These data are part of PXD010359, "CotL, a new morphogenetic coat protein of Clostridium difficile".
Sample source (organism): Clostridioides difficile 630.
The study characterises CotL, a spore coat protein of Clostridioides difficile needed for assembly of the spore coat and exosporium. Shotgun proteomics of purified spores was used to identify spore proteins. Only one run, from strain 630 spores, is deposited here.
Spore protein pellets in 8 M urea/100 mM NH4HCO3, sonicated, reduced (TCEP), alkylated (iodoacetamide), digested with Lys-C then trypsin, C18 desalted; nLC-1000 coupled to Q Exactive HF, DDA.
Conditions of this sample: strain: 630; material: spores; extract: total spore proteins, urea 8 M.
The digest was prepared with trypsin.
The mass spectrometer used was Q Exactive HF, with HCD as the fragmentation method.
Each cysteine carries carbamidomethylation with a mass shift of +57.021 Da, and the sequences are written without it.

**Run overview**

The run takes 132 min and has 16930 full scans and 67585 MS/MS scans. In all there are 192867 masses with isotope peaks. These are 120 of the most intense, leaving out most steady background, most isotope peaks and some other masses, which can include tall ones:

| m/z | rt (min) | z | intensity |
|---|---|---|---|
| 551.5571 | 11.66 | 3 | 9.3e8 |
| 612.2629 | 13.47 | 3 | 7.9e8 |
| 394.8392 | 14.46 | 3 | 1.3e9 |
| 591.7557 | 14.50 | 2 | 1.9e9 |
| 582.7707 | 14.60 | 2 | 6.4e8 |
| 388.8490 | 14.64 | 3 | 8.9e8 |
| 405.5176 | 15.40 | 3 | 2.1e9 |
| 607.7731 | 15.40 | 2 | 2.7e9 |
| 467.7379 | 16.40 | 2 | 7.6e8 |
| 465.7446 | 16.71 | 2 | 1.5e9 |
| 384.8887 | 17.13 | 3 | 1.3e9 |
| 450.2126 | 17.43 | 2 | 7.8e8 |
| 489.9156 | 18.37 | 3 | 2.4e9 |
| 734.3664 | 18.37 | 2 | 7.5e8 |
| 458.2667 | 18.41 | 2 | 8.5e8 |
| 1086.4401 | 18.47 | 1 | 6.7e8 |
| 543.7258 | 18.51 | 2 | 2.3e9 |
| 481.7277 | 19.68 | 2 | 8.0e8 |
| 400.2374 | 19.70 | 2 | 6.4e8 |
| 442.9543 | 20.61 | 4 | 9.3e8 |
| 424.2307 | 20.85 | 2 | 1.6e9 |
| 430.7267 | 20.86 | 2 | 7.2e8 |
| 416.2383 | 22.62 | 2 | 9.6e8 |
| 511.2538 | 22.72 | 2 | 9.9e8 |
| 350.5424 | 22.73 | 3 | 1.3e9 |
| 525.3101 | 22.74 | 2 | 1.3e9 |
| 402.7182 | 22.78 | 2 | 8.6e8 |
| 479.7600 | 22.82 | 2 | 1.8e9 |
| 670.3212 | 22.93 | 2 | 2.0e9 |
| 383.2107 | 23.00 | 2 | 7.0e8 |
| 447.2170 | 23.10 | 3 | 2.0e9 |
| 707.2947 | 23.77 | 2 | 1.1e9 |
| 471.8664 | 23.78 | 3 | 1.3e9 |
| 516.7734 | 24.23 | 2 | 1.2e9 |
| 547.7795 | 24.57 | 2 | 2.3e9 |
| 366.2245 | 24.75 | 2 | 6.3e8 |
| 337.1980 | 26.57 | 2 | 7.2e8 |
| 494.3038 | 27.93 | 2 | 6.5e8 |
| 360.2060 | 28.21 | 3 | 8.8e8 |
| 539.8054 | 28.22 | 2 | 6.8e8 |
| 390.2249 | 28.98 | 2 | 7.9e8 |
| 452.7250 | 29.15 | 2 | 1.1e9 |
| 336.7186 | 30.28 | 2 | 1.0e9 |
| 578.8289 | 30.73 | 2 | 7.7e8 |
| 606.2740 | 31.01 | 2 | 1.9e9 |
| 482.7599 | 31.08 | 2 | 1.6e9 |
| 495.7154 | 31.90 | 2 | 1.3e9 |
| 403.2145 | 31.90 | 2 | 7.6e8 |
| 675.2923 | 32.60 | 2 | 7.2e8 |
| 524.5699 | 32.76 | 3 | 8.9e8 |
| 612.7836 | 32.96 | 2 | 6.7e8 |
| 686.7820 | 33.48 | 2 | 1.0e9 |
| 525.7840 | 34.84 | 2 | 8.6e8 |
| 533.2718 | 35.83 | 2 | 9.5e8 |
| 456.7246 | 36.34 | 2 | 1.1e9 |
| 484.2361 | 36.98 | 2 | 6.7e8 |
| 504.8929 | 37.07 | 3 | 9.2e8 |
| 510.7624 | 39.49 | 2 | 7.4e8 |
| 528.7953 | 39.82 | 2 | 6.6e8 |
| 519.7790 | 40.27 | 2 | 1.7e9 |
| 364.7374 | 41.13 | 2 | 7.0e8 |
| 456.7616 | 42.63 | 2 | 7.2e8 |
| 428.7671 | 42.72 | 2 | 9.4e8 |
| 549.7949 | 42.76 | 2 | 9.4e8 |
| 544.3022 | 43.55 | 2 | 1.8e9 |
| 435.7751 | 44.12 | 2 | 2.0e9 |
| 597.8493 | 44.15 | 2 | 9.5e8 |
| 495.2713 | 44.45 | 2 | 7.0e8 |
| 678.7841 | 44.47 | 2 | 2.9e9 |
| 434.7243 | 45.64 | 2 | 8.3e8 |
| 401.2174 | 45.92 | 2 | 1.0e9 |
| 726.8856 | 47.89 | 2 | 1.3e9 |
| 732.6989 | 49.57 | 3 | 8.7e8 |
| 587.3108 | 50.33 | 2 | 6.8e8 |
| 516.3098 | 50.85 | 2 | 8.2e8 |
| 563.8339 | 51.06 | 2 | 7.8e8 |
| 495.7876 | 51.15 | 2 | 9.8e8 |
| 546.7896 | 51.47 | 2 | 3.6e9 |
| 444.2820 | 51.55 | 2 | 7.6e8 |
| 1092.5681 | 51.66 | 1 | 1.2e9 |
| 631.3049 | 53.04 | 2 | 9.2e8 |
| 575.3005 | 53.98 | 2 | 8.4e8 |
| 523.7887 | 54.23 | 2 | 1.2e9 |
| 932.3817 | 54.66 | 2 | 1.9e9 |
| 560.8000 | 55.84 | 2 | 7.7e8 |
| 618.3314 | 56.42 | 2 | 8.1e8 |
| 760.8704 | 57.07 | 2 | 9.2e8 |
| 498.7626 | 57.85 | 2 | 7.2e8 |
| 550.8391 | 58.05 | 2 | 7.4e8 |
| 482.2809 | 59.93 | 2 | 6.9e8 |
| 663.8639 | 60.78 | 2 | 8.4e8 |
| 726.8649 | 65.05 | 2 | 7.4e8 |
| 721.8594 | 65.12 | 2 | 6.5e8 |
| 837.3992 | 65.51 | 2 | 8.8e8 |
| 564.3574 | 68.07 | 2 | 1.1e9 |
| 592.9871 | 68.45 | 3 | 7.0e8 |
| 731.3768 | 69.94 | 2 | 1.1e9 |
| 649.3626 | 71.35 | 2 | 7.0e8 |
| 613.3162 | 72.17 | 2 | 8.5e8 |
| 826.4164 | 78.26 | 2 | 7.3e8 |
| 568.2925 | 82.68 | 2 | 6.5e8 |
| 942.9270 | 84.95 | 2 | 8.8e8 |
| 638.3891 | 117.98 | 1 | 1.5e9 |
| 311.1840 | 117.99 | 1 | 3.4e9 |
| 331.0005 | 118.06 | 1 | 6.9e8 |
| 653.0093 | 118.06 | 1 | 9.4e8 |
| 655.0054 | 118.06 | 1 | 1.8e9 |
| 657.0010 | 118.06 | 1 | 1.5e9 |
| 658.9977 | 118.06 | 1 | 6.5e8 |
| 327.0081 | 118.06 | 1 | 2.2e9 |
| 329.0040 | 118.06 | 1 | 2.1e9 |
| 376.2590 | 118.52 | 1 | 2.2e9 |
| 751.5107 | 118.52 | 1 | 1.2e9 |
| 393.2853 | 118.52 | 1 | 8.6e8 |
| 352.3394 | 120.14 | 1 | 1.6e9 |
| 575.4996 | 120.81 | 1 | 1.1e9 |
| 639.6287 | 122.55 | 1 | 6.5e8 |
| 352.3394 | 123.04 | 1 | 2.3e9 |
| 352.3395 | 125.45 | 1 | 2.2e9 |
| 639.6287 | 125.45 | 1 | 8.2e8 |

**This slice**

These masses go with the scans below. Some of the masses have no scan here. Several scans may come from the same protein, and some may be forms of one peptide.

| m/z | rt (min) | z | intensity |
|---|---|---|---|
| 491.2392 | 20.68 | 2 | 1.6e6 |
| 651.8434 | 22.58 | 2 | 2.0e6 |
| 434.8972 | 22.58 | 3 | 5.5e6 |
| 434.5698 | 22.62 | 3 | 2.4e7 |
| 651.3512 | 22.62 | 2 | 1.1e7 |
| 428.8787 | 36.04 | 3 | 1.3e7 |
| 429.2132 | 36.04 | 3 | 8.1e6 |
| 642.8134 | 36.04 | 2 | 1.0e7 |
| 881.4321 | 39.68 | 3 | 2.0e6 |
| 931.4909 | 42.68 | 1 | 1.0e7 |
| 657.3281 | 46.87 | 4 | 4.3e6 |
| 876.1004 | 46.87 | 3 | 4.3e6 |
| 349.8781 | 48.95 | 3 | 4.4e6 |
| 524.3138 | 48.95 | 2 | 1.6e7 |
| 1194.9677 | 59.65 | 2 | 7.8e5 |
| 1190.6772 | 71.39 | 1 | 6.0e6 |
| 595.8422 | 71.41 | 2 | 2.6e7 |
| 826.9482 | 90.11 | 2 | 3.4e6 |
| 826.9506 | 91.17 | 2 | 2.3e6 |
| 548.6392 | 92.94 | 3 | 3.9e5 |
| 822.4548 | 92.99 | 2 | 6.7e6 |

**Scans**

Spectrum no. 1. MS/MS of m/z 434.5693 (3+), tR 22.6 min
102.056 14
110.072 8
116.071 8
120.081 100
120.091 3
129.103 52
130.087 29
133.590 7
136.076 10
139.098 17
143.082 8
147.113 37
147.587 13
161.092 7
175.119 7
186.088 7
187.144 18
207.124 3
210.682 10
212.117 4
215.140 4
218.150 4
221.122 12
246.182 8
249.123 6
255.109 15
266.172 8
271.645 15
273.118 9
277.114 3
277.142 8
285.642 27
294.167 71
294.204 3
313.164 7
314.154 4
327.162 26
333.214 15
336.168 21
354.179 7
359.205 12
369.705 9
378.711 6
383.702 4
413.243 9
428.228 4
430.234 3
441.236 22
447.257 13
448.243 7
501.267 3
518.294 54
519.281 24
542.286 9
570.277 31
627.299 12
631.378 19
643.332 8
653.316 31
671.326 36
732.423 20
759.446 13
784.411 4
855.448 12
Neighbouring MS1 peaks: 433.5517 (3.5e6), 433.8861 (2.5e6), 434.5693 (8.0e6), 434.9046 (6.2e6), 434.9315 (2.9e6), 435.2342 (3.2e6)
Fragment assignments:
y1 +K: 147.113
y2 +V: 246.182
y3 +S: 333.214
y4 +N: 447.257
y5 +A: 518.294
y6 +I: 631.378
y7 +T: 732.423
b2 +RH: 294.167
b2^2: 147.587
b3 +F: 441.236
b3^2: 221.122
b4 +E: 570.277
b4^2: 285.642
b5 +T: 671.326
b5^2: 336.168
b6 +I: 784.411
b7 +A: 855.448
b7^2: 428.228
y1-H2O: 129.103
y1-NH3: 130.087
y4-NH3: 430.234
y5-NH3: 501.267
b2-NH3: 277.142
b3-H2O^2: 212.117
b5-H2O: 653.316
b5-H2O^2: 327.162
b6-H2O^2: 383.702
a2: 266.172
a3: 413.243
a4: 542.286
a5: 643.332
int(AN): 186.088
int(TI-CO): 187.144
int(TI): 215.140
int(ANS-H2O): 255.109
int(ANS): 273.118
imm(E): 102.056
imm(H): 110.072
imm(F): 120.081
Suggested sequence: RHFETIANSVK - 0.99

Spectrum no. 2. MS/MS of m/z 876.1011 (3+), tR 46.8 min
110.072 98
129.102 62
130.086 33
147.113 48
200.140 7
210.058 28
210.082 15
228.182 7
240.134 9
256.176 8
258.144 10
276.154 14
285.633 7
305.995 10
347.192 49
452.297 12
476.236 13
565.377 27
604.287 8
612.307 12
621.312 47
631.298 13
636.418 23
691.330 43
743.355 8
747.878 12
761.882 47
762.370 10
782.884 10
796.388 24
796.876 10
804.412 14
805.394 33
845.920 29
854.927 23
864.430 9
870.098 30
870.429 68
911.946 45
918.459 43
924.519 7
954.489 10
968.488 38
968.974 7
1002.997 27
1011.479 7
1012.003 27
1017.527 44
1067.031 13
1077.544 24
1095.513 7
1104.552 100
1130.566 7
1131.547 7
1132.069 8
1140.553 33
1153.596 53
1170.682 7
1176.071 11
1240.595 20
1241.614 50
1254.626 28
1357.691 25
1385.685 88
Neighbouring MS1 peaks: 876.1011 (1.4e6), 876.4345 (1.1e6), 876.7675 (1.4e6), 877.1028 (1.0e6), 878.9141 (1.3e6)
Fragment assignments:
y1 +K: 147.113
y2 +E: 276.154
y3 +A: 347.192
y4 +E: 476.236
y5 +Q: 604.287
y6 +S: 691.330
y7 +L: 804.412
y8 +N: 918.459
y9 +V: 1017.527
y10 +S: 1104.552
y11 +H: 1241.614
y11^2: 621.312
b2 +RV: 256.176
b4 +PV: 452.297
b5 +I: 565.377
b6 +A: 636.418
b10: 924.519
b12 +ND: 1153.596
b13 +T: 1254.626
b14 +M: 1385.685
b15^2 +H: 761.882
b16^2 +S: 805.394
b17^2 +V: 854.927
b18^2 +N: 911.946
b19^2 +L: 968.488
b20^2 +S: 1012.003
b22^2 +QE: 1140.553
b23^2 +A: 1176.071
b24^2 +E: 1240.595
y1-H2O: 129.102
y1-NH3: 130.086
y2-H2O: 258.144
y11-H2O^2: 612.307
b16-H2O^2: 796.388
b16-NH3^2: 796.876
b17-H2O^2: 845.920
b20-H2O^2: 1002.997
b21-H2O^2: 1067.031
b22-H2O^2: 1131.547
a2: 228.182
a14: 1357.691
p-H2O^3: 870.098
p-NH3^3: 870.429
imm(H): 110.072
Suggested sequence: RVPVIAGSGSNDTMHSVNLSQEAEK - 0.99

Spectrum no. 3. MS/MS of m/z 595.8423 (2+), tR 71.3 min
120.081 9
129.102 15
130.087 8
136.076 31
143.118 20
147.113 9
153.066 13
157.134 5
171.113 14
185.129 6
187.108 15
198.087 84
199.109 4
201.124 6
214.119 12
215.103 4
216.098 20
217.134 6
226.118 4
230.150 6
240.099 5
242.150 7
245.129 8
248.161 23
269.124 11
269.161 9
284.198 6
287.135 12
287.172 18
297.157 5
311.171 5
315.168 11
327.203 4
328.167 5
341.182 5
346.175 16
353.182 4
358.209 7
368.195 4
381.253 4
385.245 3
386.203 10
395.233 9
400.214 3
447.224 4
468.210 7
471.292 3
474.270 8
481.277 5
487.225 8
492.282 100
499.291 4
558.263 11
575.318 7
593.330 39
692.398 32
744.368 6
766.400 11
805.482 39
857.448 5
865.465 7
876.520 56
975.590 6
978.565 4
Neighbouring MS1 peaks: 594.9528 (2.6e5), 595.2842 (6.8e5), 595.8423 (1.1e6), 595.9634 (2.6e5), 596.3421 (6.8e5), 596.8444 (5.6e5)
Fragment assignments:
y1 +K: 147.113
y2 +T: 248.161
y3 +F: 395.233
y4 +P: 492.282
y5 +T: 593.330
y6 +V: 692.398
y7 +L: 805.482
y8 +A: 876.520
y9 +V: 975.590
b3 +GSA: 216.098
b4 +V: 315.168
b5 +A: 386.203
b6 +L: 499.291
y1-H2O: 129.102
y1-NH3: 130.087
y2-H2O: 230.150
y4-H2O: 474.270
y5-H2O: 575.318
b3-H2O: 198.087
b4-H2O: 297.157
b5-H2O: 368.195
b6-H2O: 481.277
a4: 287.172
a5: 358.209
a6: 471.292
int(AV-CO): 143.118
int(AL-CO): 157.134
int(AV): 171.113
int(AL): 185.129
int(TP): 199.109
int(VT): 201.124
int(PF-CO): 217.134
int(AVA): 242.150
int(PF): 245.129
int(VAL): 284.198
int(TPF-H2O): 328.167
int(TPF): 346.175
int(ALVT): 385.245
int(TPFT): 447.224
imm(F): 120.081
Suggested sequence: GSAVALVTPFTK - 0.99

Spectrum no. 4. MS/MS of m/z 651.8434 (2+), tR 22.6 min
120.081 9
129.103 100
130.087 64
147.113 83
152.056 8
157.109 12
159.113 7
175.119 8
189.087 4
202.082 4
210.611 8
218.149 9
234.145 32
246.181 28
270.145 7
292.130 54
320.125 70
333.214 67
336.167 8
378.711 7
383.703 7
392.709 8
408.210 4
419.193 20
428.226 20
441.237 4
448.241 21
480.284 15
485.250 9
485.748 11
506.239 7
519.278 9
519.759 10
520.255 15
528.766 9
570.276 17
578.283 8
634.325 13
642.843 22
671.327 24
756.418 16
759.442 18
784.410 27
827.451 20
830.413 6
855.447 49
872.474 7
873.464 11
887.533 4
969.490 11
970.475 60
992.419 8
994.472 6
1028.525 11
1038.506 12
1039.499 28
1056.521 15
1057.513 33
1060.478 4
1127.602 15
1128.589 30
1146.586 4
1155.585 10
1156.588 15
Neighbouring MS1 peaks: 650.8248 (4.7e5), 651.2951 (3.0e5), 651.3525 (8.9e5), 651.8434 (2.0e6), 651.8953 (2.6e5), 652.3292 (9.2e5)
Against scan 1, the neutral mass is about 0.99 Da heavier. Shared peaks include that scan's b5, b5^2, b6, b7, b7^2, y1, y2 and y3. Moved by the same mass: that scan's y4 to 448.241, y5 to 519.278.
Fragment assignments:
y1 +K: 147.113
y2 +V: 246.181
y3 +S: 333.214
y4 +N[Deamidated]: 448.241
y5 +A: 519.278
y10: 1146.586
b3 +RHF: 441.237
b4 +E: 570.276
b5 +T: 671.327
b5^2: 336.167
b6 +I: 784.410
b6^2: 392.709
b7 +A: 855.447
b7^2: 428.226
b8 +N[Deamidated]: 970.475
b9 +S: 1057.513
y1-H2O: 129.103
y1-NH3: 130.087
b6-H2O^2: 383.703
b9-H2O: 1039.499
b9-H2O^2: 520.255
a6: 756.418
a7: 827.451
p-H2O^2: 642.843
imm(F): 120.081
Suggested sequence: RHFETIAN[Deamidated]SVK - 0.98

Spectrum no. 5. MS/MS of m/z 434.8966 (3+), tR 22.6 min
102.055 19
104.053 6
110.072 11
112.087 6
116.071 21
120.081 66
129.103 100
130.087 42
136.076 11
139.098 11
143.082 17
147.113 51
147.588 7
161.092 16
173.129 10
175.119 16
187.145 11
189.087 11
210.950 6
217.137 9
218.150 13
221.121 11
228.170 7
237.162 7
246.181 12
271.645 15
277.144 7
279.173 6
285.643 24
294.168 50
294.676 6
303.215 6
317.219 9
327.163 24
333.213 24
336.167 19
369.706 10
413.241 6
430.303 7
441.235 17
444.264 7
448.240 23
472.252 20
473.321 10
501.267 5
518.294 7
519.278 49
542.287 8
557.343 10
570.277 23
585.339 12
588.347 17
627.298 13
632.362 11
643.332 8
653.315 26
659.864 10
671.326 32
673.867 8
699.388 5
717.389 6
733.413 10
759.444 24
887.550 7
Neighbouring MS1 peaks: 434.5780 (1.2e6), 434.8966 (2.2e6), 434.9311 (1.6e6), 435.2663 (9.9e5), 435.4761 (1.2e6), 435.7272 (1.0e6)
Same neutral mass as scan 4, in a different charge state and at about the same time. Shared peaks include that scan's b4, b5, b5^2, y1, y2, y3, y4 and y5.
Fragment assignments:
y1 +K: 147.113
y2 +V: 246.181
y3 +S: 333.213
y4 +N[Deamidated]: 448.240
y5 +A: 519.278
y6 +I: 632.362
y7 +T: 733.413
b2 +RH: 294.168
b2^2: 147.588
b3 +F: 441.235
b3^2: 221.121
b4 +E: 570.277
b4^2: 285.643
b5 +T: 671.326
b5^2: 336.167
y1-H2O: 129.103
y1-NH3: 130.087
y2-H2O: 228.170
y5-H2O: 501.267
b2-NH3: 277.144
b5-H2O: 653.315
b5-H2O^2: 327.163
a3: 413.241
a4: 542.287
a5: 643.332
imm(E): 102.055
imm(H): 110.072
imm(R-NH3): 112.087
imm(F): 120.081
Suggested sequence: RHFETIAN[Deamidated]SVK - 0.99

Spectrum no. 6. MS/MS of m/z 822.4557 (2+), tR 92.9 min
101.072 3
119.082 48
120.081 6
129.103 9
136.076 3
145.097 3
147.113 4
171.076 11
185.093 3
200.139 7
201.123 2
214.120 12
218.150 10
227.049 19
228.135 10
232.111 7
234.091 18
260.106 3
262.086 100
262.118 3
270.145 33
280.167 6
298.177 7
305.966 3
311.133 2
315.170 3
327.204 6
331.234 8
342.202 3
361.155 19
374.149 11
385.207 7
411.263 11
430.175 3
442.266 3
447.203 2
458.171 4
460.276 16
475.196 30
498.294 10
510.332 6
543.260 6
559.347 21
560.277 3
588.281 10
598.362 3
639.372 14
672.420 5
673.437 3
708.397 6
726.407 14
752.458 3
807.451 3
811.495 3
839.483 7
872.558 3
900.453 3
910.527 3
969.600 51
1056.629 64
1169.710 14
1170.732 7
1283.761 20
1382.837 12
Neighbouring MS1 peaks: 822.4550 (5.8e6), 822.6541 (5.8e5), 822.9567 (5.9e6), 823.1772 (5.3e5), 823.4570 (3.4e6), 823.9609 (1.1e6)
Fragment assignments:
y1 +K: 147.113
y2 +A: 218.150
y3 +L: 331.234
y4 +E: 460.276
y5 +V: 559.347
y8 +SLI: 872.558
y9 +P: 969.600
y10 +S: 1056.629
y11 +I: 1169.710
y12 +N: 1283.761
y13 +V: 1382.837
b2 +TC: 262.086
b3 +V: 361.155
b4 +N: 475.196
b5 +I: 588.281
y1-H2O: 129.103
y2-H2O: 200.139
y2-NH3: 201.123
y4-H2O: 442.266
b4-NH3: 458.171
a2: 234.091
a4: 447.203
int(SP): 185.093
int(VN): 214.120
int(NI): 228.135
int(CV-CO): 232.111
int(CV): 260.106
int(ISP-H2O): 280.167
int(ISP): 298.177
int(VNI): 327.204
int(IVE): 342.202
int(CVN): 374.149
int(ISPS): 385.207
int(PSLI): 411.263
int(PSLIV): 510.332
int(PSLIVE): 639.372
Suggested sequence: TCVNISPSLIVELAK - 0.99

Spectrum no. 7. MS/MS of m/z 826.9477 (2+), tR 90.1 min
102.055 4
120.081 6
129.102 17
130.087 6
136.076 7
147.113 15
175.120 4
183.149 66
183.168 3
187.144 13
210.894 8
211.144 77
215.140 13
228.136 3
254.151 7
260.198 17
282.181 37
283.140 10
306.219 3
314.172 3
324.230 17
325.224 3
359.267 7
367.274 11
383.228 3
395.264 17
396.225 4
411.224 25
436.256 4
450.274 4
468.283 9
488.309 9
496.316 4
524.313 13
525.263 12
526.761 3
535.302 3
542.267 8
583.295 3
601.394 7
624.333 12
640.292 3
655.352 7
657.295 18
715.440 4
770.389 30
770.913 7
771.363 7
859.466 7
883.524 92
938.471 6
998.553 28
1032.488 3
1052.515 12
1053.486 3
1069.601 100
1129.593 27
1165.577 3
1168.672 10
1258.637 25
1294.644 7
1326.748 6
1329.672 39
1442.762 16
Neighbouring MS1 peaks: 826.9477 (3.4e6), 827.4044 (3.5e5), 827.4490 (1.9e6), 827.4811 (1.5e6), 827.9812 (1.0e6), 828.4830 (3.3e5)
Fragment assignments:
y1 +K: 147.113
y2 +L: 260.198
y3 +V: 359.267
y4 +E: 488.309
y5 +L: 601.394
y6 +N: 715.440
y8 +PA: 883.524
y9 +D: 998.553
y10 +M: 1129.593
y11 +E: 1258.637
y12 +A: 1329.672
y13 +L: 1442.762
b2 +LP: 211.144
b3 +L: 324.230
b4 +A: 395.264
b5 +E: 524.313
b6 +M: 655.352
b7 +D: 770.389
b9 +PA: 938.471
b10 +N: 1052.515
b11 +L: 1165.577
b12 +E: 1294.644
y1-H2O: 129.102
y1-NH3: 130.087
b3-H2O: 306.219
a2: 183.149
a4: 367.274
a5: 496.316
int(NL): 228.136
int(PLA): 282.181
int(PAN): 283.140
int(LAE): 314.172
int(PANL): 396.225
int(PLAE): 411.224
int(PLAEM): 542.267
int(PANLEV): 624.333
int(PLAEMD): 657.295
imm(E): 102.055
Suggested sequence: LPLAEMDPANLEVLK - 0.98
Likely also present: TILGTVPISANIDALR, 2+, precursor 827.48. Ions: y1 175.120, b2 215.140, y8 859.466, y10 1069.601, y11 1168.672, y13 1326.748

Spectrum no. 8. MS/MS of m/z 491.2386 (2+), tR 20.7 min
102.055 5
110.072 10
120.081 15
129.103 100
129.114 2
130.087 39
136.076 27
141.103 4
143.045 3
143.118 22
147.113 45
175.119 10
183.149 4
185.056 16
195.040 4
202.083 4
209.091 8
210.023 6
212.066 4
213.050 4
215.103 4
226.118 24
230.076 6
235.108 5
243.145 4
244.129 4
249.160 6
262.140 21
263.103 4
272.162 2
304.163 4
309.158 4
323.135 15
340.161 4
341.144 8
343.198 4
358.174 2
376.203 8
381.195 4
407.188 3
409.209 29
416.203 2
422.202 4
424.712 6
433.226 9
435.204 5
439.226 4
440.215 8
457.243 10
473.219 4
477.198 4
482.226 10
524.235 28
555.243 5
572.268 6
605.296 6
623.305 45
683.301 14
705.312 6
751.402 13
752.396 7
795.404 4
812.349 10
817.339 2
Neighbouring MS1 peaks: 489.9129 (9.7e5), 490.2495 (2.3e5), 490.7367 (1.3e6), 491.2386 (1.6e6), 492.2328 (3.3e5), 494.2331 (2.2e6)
Fragment assignments:
y1 +K: 147.113
y2 +D: 262.140
y3 +F: 409.209
y4 +D: 524.235
y5 +V: 623.305
y6 +K: 751.402
y6^2: 376.203
y7^2 +N: 433.226
b2 +DN: 230.076
b3 +K: 358.174
b4 +V: 457.243
b5 +D: 572.268
y1-H2O: 129.103
y1-NH3: 130.087
y2-H2O: 244.129
y5-H2O: 605.296
y7-NH3^2: 424.712
b2-H2O: 212.066
b2-NH3: 213.050
b3-H2O: 340.161
b3-NH3: 341.144
b4-H2O: 439.226
b4-NH3: 440.215
b5-NH3: 555.243
b7-NH3: 817.339
a2: 202.083
p-NH3^2: 482.226
int(VD): 215.103
int(DF-CO): 235.108
int(NK): 243.145
int(DF): 263.103
int(KVD): 343.198
int(VDFD): 477.198
imm(F): 120.081
Suggested sequence: DNKVDFDK selected as M+1 - 0.99

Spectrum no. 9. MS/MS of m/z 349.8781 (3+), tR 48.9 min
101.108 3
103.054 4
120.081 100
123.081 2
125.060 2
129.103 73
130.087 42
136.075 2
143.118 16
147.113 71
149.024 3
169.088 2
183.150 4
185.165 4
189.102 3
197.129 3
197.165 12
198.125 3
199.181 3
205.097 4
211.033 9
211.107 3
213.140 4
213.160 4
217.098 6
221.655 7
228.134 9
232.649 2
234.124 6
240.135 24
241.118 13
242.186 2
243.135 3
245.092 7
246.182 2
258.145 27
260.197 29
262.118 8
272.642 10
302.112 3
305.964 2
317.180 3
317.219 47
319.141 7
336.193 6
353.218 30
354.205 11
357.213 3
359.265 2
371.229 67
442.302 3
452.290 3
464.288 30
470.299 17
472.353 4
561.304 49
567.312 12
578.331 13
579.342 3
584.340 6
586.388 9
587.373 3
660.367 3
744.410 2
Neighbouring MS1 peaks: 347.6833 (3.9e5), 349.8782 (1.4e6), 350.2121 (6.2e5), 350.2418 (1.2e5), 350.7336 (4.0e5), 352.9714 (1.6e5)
Fragment assignments:
y1 +K: 147.113
y2 +L: 260.197
y3 +G: 317.219
y4 +F: 464.288
y4^2: 232.649
y5 +N: 578.331
b2 +KE: 258.145
b3 +L: 371.229
b4 +V: 470.299
b5 +N: 584.340
y1-H2O: 129.103
y1-NH3: 130.087
y2-H2O: 242.186
y5-NH3: 561.304
y6-NH3: 660.367
b2-H2O: 240.135
b2-NH3: 241.118
b3-H2O: 353.218
b3-NH3: 354.205
b4-H2O: 452.290
b5-NH3: 567.312
a1: 101.108
a4: 442.302
int(LV-CO): 185.165
int(FG): 205.097
int(LV): 213.160
int(NF-CO): 234.124
int(EL): 243.135
int(NF): 262.118
int(NFG): 319.141
imm(F): 120.081
Suggested sequence: KELVNFGLK - 0.99

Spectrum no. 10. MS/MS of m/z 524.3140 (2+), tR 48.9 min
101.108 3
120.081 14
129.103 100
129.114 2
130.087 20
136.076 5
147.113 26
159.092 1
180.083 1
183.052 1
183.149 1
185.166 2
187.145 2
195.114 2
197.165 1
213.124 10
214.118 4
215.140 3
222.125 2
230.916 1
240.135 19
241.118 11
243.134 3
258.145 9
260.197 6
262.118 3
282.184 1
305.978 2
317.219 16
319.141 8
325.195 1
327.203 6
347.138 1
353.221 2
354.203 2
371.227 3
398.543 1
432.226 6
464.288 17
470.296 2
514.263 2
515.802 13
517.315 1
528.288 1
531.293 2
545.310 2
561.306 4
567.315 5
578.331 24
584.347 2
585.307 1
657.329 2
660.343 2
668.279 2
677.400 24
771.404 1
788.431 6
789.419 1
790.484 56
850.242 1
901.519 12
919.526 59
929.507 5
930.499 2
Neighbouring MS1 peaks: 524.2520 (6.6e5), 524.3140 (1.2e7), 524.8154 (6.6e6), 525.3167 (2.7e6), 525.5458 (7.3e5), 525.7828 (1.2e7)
The same neutral mass as scan 9, at another charge and at about the same time. The peaks in common include that scan's b2, b3, b4, y1, y2, y3, y4 and y5.
Fragment assignments:
y1 +K: 147.113
y2 +L: 260.197
y3 +G: 317.219
y4 +F: 464.288
y5 +N: 578.331
y6 +V: 677.400
y7 +L: 790.484
y8 +E: 919.526
b2 +KE: 258.145
b3 +L: 371.227
b4 +V: 470.296
b7 +NFG: 788.431
b8 +L: 901.519
y1-H2O: 129.103
y1-NH3: 130.087
y5-NH3: 561.306
b2-H2O: 240.135
b2-NH3: 241.118
b3-H2O: 353.221
b3-NH3: 354.203
b5-NH3: 567.315
b7-NH3: 771.404
a1: 101.108
p-NH3^2: 515.802
int(VN): 214.118
int(EL-CO): 215.140
int(EL): 243.134
int(NF): 262.118
int(NFG): 319.141
int(LVN): 327.203
int(NFGL): 432.226
imm(F): 120.081
Suggested sequence: KELVNFGLK - 0.99

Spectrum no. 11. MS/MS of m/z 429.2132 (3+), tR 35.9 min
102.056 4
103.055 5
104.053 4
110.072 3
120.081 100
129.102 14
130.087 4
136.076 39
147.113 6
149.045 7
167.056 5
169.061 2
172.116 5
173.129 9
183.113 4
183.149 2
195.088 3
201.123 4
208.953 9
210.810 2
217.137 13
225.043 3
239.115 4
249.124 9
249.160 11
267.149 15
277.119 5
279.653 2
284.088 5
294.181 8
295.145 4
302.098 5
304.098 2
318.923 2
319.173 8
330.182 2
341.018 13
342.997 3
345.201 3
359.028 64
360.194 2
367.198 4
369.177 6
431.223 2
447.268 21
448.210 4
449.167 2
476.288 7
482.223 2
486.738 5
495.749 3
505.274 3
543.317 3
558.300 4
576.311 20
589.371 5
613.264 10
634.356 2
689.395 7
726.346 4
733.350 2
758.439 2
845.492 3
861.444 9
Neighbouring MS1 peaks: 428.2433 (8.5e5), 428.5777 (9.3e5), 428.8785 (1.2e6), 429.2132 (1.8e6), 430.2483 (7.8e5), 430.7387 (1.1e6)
Fragment assignments:
y1 +K: 147.113
y4 +GSR: 447.268
y5 +E: 576.311
y6 +I: 689.395
y6^2: 345.201
y8 +GD: 861.444
y8^2: 431.223
y9^2 +E: 495.749
b2 +FF: 295.145
y1-H2O: 129.102
y1-NH3: 130.087
y5-H2O: 558.300
y5-H2O^2: 279.653
y9-H2O^2: 486.738
a2: 267.149
int(EGD-H2O): 284.088
int(EGD): 302.098
int(FEGD): 449.167
imm(E): 102.056
imm(F): 120.081
Suggested sequence: FFEGDIEGSRK selected as M+1 - 0.99

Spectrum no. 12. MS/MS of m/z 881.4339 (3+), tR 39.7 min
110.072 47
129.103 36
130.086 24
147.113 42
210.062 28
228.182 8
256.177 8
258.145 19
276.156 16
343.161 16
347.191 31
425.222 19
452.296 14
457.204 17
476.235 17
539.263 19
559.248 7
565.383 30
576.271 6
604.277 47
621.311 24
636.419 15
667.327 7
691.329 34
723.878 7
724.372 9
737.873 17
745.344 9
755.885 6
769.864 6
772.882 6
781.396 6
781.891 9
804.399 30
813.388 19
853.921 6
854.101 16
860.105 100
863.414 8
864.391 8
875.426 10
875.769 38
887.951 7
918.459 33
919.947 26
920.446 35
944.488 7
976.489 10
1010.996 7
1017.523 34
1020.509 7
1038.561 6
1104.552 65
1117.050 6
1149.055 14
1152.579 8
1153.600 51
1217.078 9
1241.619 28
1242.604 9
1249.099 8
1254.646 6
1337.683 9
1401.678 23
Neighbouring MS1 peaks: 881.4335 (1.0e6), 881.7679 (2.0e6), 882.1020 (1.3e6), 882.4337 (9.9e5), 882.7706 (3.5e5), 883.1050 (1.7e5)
Compared with scan 2, this peptide measures about 16.00 Da heavier. Recurring here: scan 2's y3, y4, y6, y8, y9, y10, y11 and y11^2. Shifted by that mass, divided by the ion's charge: scan 2's b14 to 1401.678, b15^2 to 769.864, b16^2 to 813.388, b18^2 to 919.947, b19^2 to 976.489.
Fragment assignments:
y1 +K: 147.113
y2 +E: 276.156
y3 +A: 347.191
y4 +E: 476.235
y6 +SQ: 691.329
y8 +NL: 918.459
y9 +V: 1017.523
y10 +S: 1104.552
y11 +H: 1241.619
y11^2: 621.311
y13^2 +TM[Oxidation]: 745.344
b2 +RV: 256.177
b4 +PV: 452.296
b5 +I: 565.383
b6 +A: 636.419
b11: 1038.561
b12 +D: 1153.600
b13 +T: 1254.646
b14 +M[Oxidation]: 1401.678
b15^2 +H: 769.864
b16^2 +S: 813.388
b18^2 +VN: 919.947
b19^2 +L: 976.489
y1-H2O: 129.103
y1-NH3: 130.086
y2-H2O: 258.145
b14-CH4SO: 1337.683
b17-H2O^2: 853.921
b20-H2O^2: 1010.996
a2: 228.182
p-CH4SO^3: 860.105
p-H2O^3: 875.426
p-NH3^3: 875.769
imm(H): 110.072
b18^2+i: 920.446
Suggested sequence: RVPVIAGSGSNDTM[Oxidation]HSVNLSQEAEK - 0.99

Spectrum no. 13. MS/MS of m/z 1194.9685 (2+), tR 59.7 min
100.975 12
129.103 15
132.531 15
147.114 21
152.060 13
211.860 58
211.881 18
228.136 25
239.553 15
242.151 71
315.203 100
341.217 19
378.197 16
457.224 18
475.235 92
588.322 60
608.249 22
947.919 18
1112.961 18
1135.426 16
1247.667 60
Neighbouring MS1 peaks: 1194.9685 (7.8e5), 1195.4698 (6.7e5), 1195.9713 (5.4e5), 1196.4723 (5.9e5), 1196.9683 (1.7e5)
Fragment assignments: none
Suggested sequence: no peptide assigned

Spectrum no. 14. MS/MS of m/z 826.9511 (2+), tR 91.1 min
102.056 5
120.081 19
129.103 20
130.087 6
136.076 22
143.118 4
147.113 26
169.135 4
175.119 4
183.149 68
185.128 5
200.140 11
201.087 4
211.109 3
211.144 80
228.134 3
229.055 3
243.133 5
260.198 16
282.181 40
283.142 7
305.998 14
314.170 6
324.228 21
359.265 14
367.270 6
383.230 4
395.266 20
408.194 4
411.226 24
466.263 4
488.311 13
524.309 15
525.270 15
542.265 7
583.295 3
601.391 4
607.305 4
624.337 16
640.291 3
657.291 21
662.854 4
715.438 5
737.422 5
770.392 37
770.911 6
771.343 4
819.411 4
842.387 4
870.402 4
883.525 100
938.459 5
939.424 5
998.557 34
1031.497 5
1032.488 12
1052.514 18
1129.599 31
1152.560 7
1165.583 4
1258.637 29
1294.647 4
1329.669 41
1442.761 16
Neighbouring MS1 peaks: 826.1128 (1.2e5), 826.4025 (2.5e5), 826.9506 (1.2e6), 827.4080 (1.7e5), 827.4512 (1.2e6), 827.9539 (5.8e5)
Same precursor as scan 7. The peaks in common include scan 7's y5, y6, y8, y9, y10, y11, y12 and y13.
Fragment assignments:
y1 +K: 147.113
y2 +L: 260.198
y3 +V: 359.265
y4 +E: 488.311
y5 +L: 601.391
y6 +N: 715.438
y8 +PA: 883.525
y9 +D: 998.557
y10 +M: 1129.599
y11 +E: 1258.637
y12 +A: 1329.669
y13 +L: 1442.761
b2 +LP: 211.144
b3 +L: 324.228
b4 +A: 395.266
b5 +E: 524.309
b9: 938.459
b10 +N: 1052.514
b11 +L: 1165.583
b12 +E: 1294.647
y1-H2O: 129.103
y1-NH3: 130.087
a2: 183.149
a4: 367.270
int(LA): 185.128
int(NL-CO): 200.140
int(AE): 201.087
int(NL): 228.134
int(LE): 243.133
int(PLA): 282.181
int(PAN): 283.142
int(LAE): 314.170
int(PLAE): 411.226
int(PANLE): 525.270
int(PLAEM): 542.265
int(PANLEV): 624.337
int(PLAEMD): 657.291
imm(E): 102.056
Suggested sequence: LPLAEMDPANLEVLK - 0.99

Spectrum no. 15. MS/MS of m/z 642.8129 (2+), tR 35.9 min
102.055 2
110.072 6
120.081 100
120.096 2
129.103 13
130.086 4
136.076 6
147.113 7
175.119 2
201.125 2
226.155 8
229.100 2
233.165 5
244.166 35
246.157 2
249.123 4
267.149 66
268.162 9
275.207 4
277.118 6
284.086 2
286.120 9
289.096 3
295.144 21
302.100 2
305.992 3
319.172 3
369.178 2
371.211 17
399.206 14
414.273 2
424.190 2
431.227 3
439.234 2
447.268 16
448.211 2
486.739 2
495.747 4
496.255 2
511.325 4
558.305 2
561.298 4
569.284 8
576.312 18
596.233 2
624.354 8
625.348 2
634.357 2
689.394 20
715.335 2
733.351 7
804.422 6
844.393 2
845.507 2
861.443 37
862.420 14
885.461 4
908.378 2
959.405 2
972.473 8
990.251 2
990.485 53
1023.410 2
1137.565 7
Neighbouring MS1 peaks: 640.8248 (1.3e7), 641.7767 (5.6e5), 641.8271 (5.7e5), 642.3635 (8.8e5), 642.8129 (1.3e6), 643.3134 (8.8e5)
Fragment assignments:
y1 +K: 147.113
y4 +GSR: 447.268
y5 +E: 576.312
y6 +I: 689.394
y7 +D: 804.422
y8 +G: 861.443
y8^2: 431.227
y9 +E: 990.485
y9^2: 495.747
y10 +F: 1137.565
y10^2: 569.284
b2 +FF: 295.144
b3 +E: 424.190
b5 +GD: 596.233
y1-H2O: 129.103
y1-NH3: 130.086
y5-H2O: 558.305
y9-H2O: 972.473
y9-H2O^2: 486.739
a2: 267.149
int(FE-CO): 249.123
int(FE): 277.118
int(EGD-H2O): 284.086
int(EGD): 302.100
imm(E): 102.055
imm(F): 120.081
Suggested sequence: FFEGDIEGSRK - 0.99

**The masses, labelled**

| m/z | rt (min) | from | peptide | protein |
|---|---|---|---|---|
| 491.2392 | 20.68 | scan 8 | DNKVDFDK selected as M+1 | dapA3 |
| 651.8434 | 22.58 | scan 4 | RHFETIAN[Deamidated]SVK | dapA3 |
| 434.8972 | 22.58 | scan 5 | RHFETIAN[Deamidated]SVK | dapA3 |
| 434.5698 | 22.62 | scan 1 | RHFETIANSVK | dapA3 |
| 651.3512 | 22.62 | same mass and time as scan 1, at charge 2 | RHFETIANSVK | dapA3 |
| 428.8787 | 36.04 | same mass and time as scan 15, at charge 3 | FFEGDIEGSRK | dapA3 |
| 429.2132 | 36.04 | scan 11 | FFEGDIEGSRK selected as M+1 | dapA3 |
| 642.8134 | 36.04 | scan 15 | FFEGDIEGSRK | dapA3 |
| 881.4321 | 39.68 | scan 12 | RVPVIAGSGSNDTM[Oxidation]HSVNLSQEAEK | dapA3 |
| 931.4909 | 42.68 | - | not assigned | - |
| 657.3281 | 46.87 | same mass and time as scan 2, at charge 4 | RVPVIAGSGSNDTMHSVNLSQEAEK | dapA3 |
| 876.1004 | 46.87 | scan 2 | RVPVIAGSGSNDTMHSVNLSQEAEK | dapA3 |
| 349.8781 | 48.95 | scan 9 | KELVNFGLK | dapA3 |
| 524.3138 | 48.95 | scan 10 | KELVNFGLK | dapA3 |
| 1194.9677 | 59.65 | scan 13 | not assigned | - |
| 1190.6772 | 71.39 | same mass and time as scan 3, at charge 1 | GSAVALVTPFTK | dapA3 |
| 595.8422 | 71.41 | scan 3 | GSAVALVTPFTK | dapA3 |
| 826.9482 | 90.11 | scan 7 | LPLAEMDPANLEVLK | dapA3 |
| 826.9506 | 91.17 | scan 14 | LPLAEMDPANLEVLK | dapA3 |
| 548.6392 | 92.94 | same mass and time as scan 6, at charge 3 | TCVNISPSLIVELAK | dapA3 |
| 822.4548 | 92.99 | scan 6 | TCVNISPSLIVELAK | dapA3 |

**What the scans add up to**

- Scans 1, 2, 3, 4, 5, 6, 7, 8, 9, 10, 11, 12, 14 and 15: 8 peptides of 4-hydroxy-tetrahydrodipicolinate synthase (dapA3, Q17ZX0). These scans cover residues 5-24, 71-95, 118-128, 140-154, 222-232 and 269-292 of its 295 residues.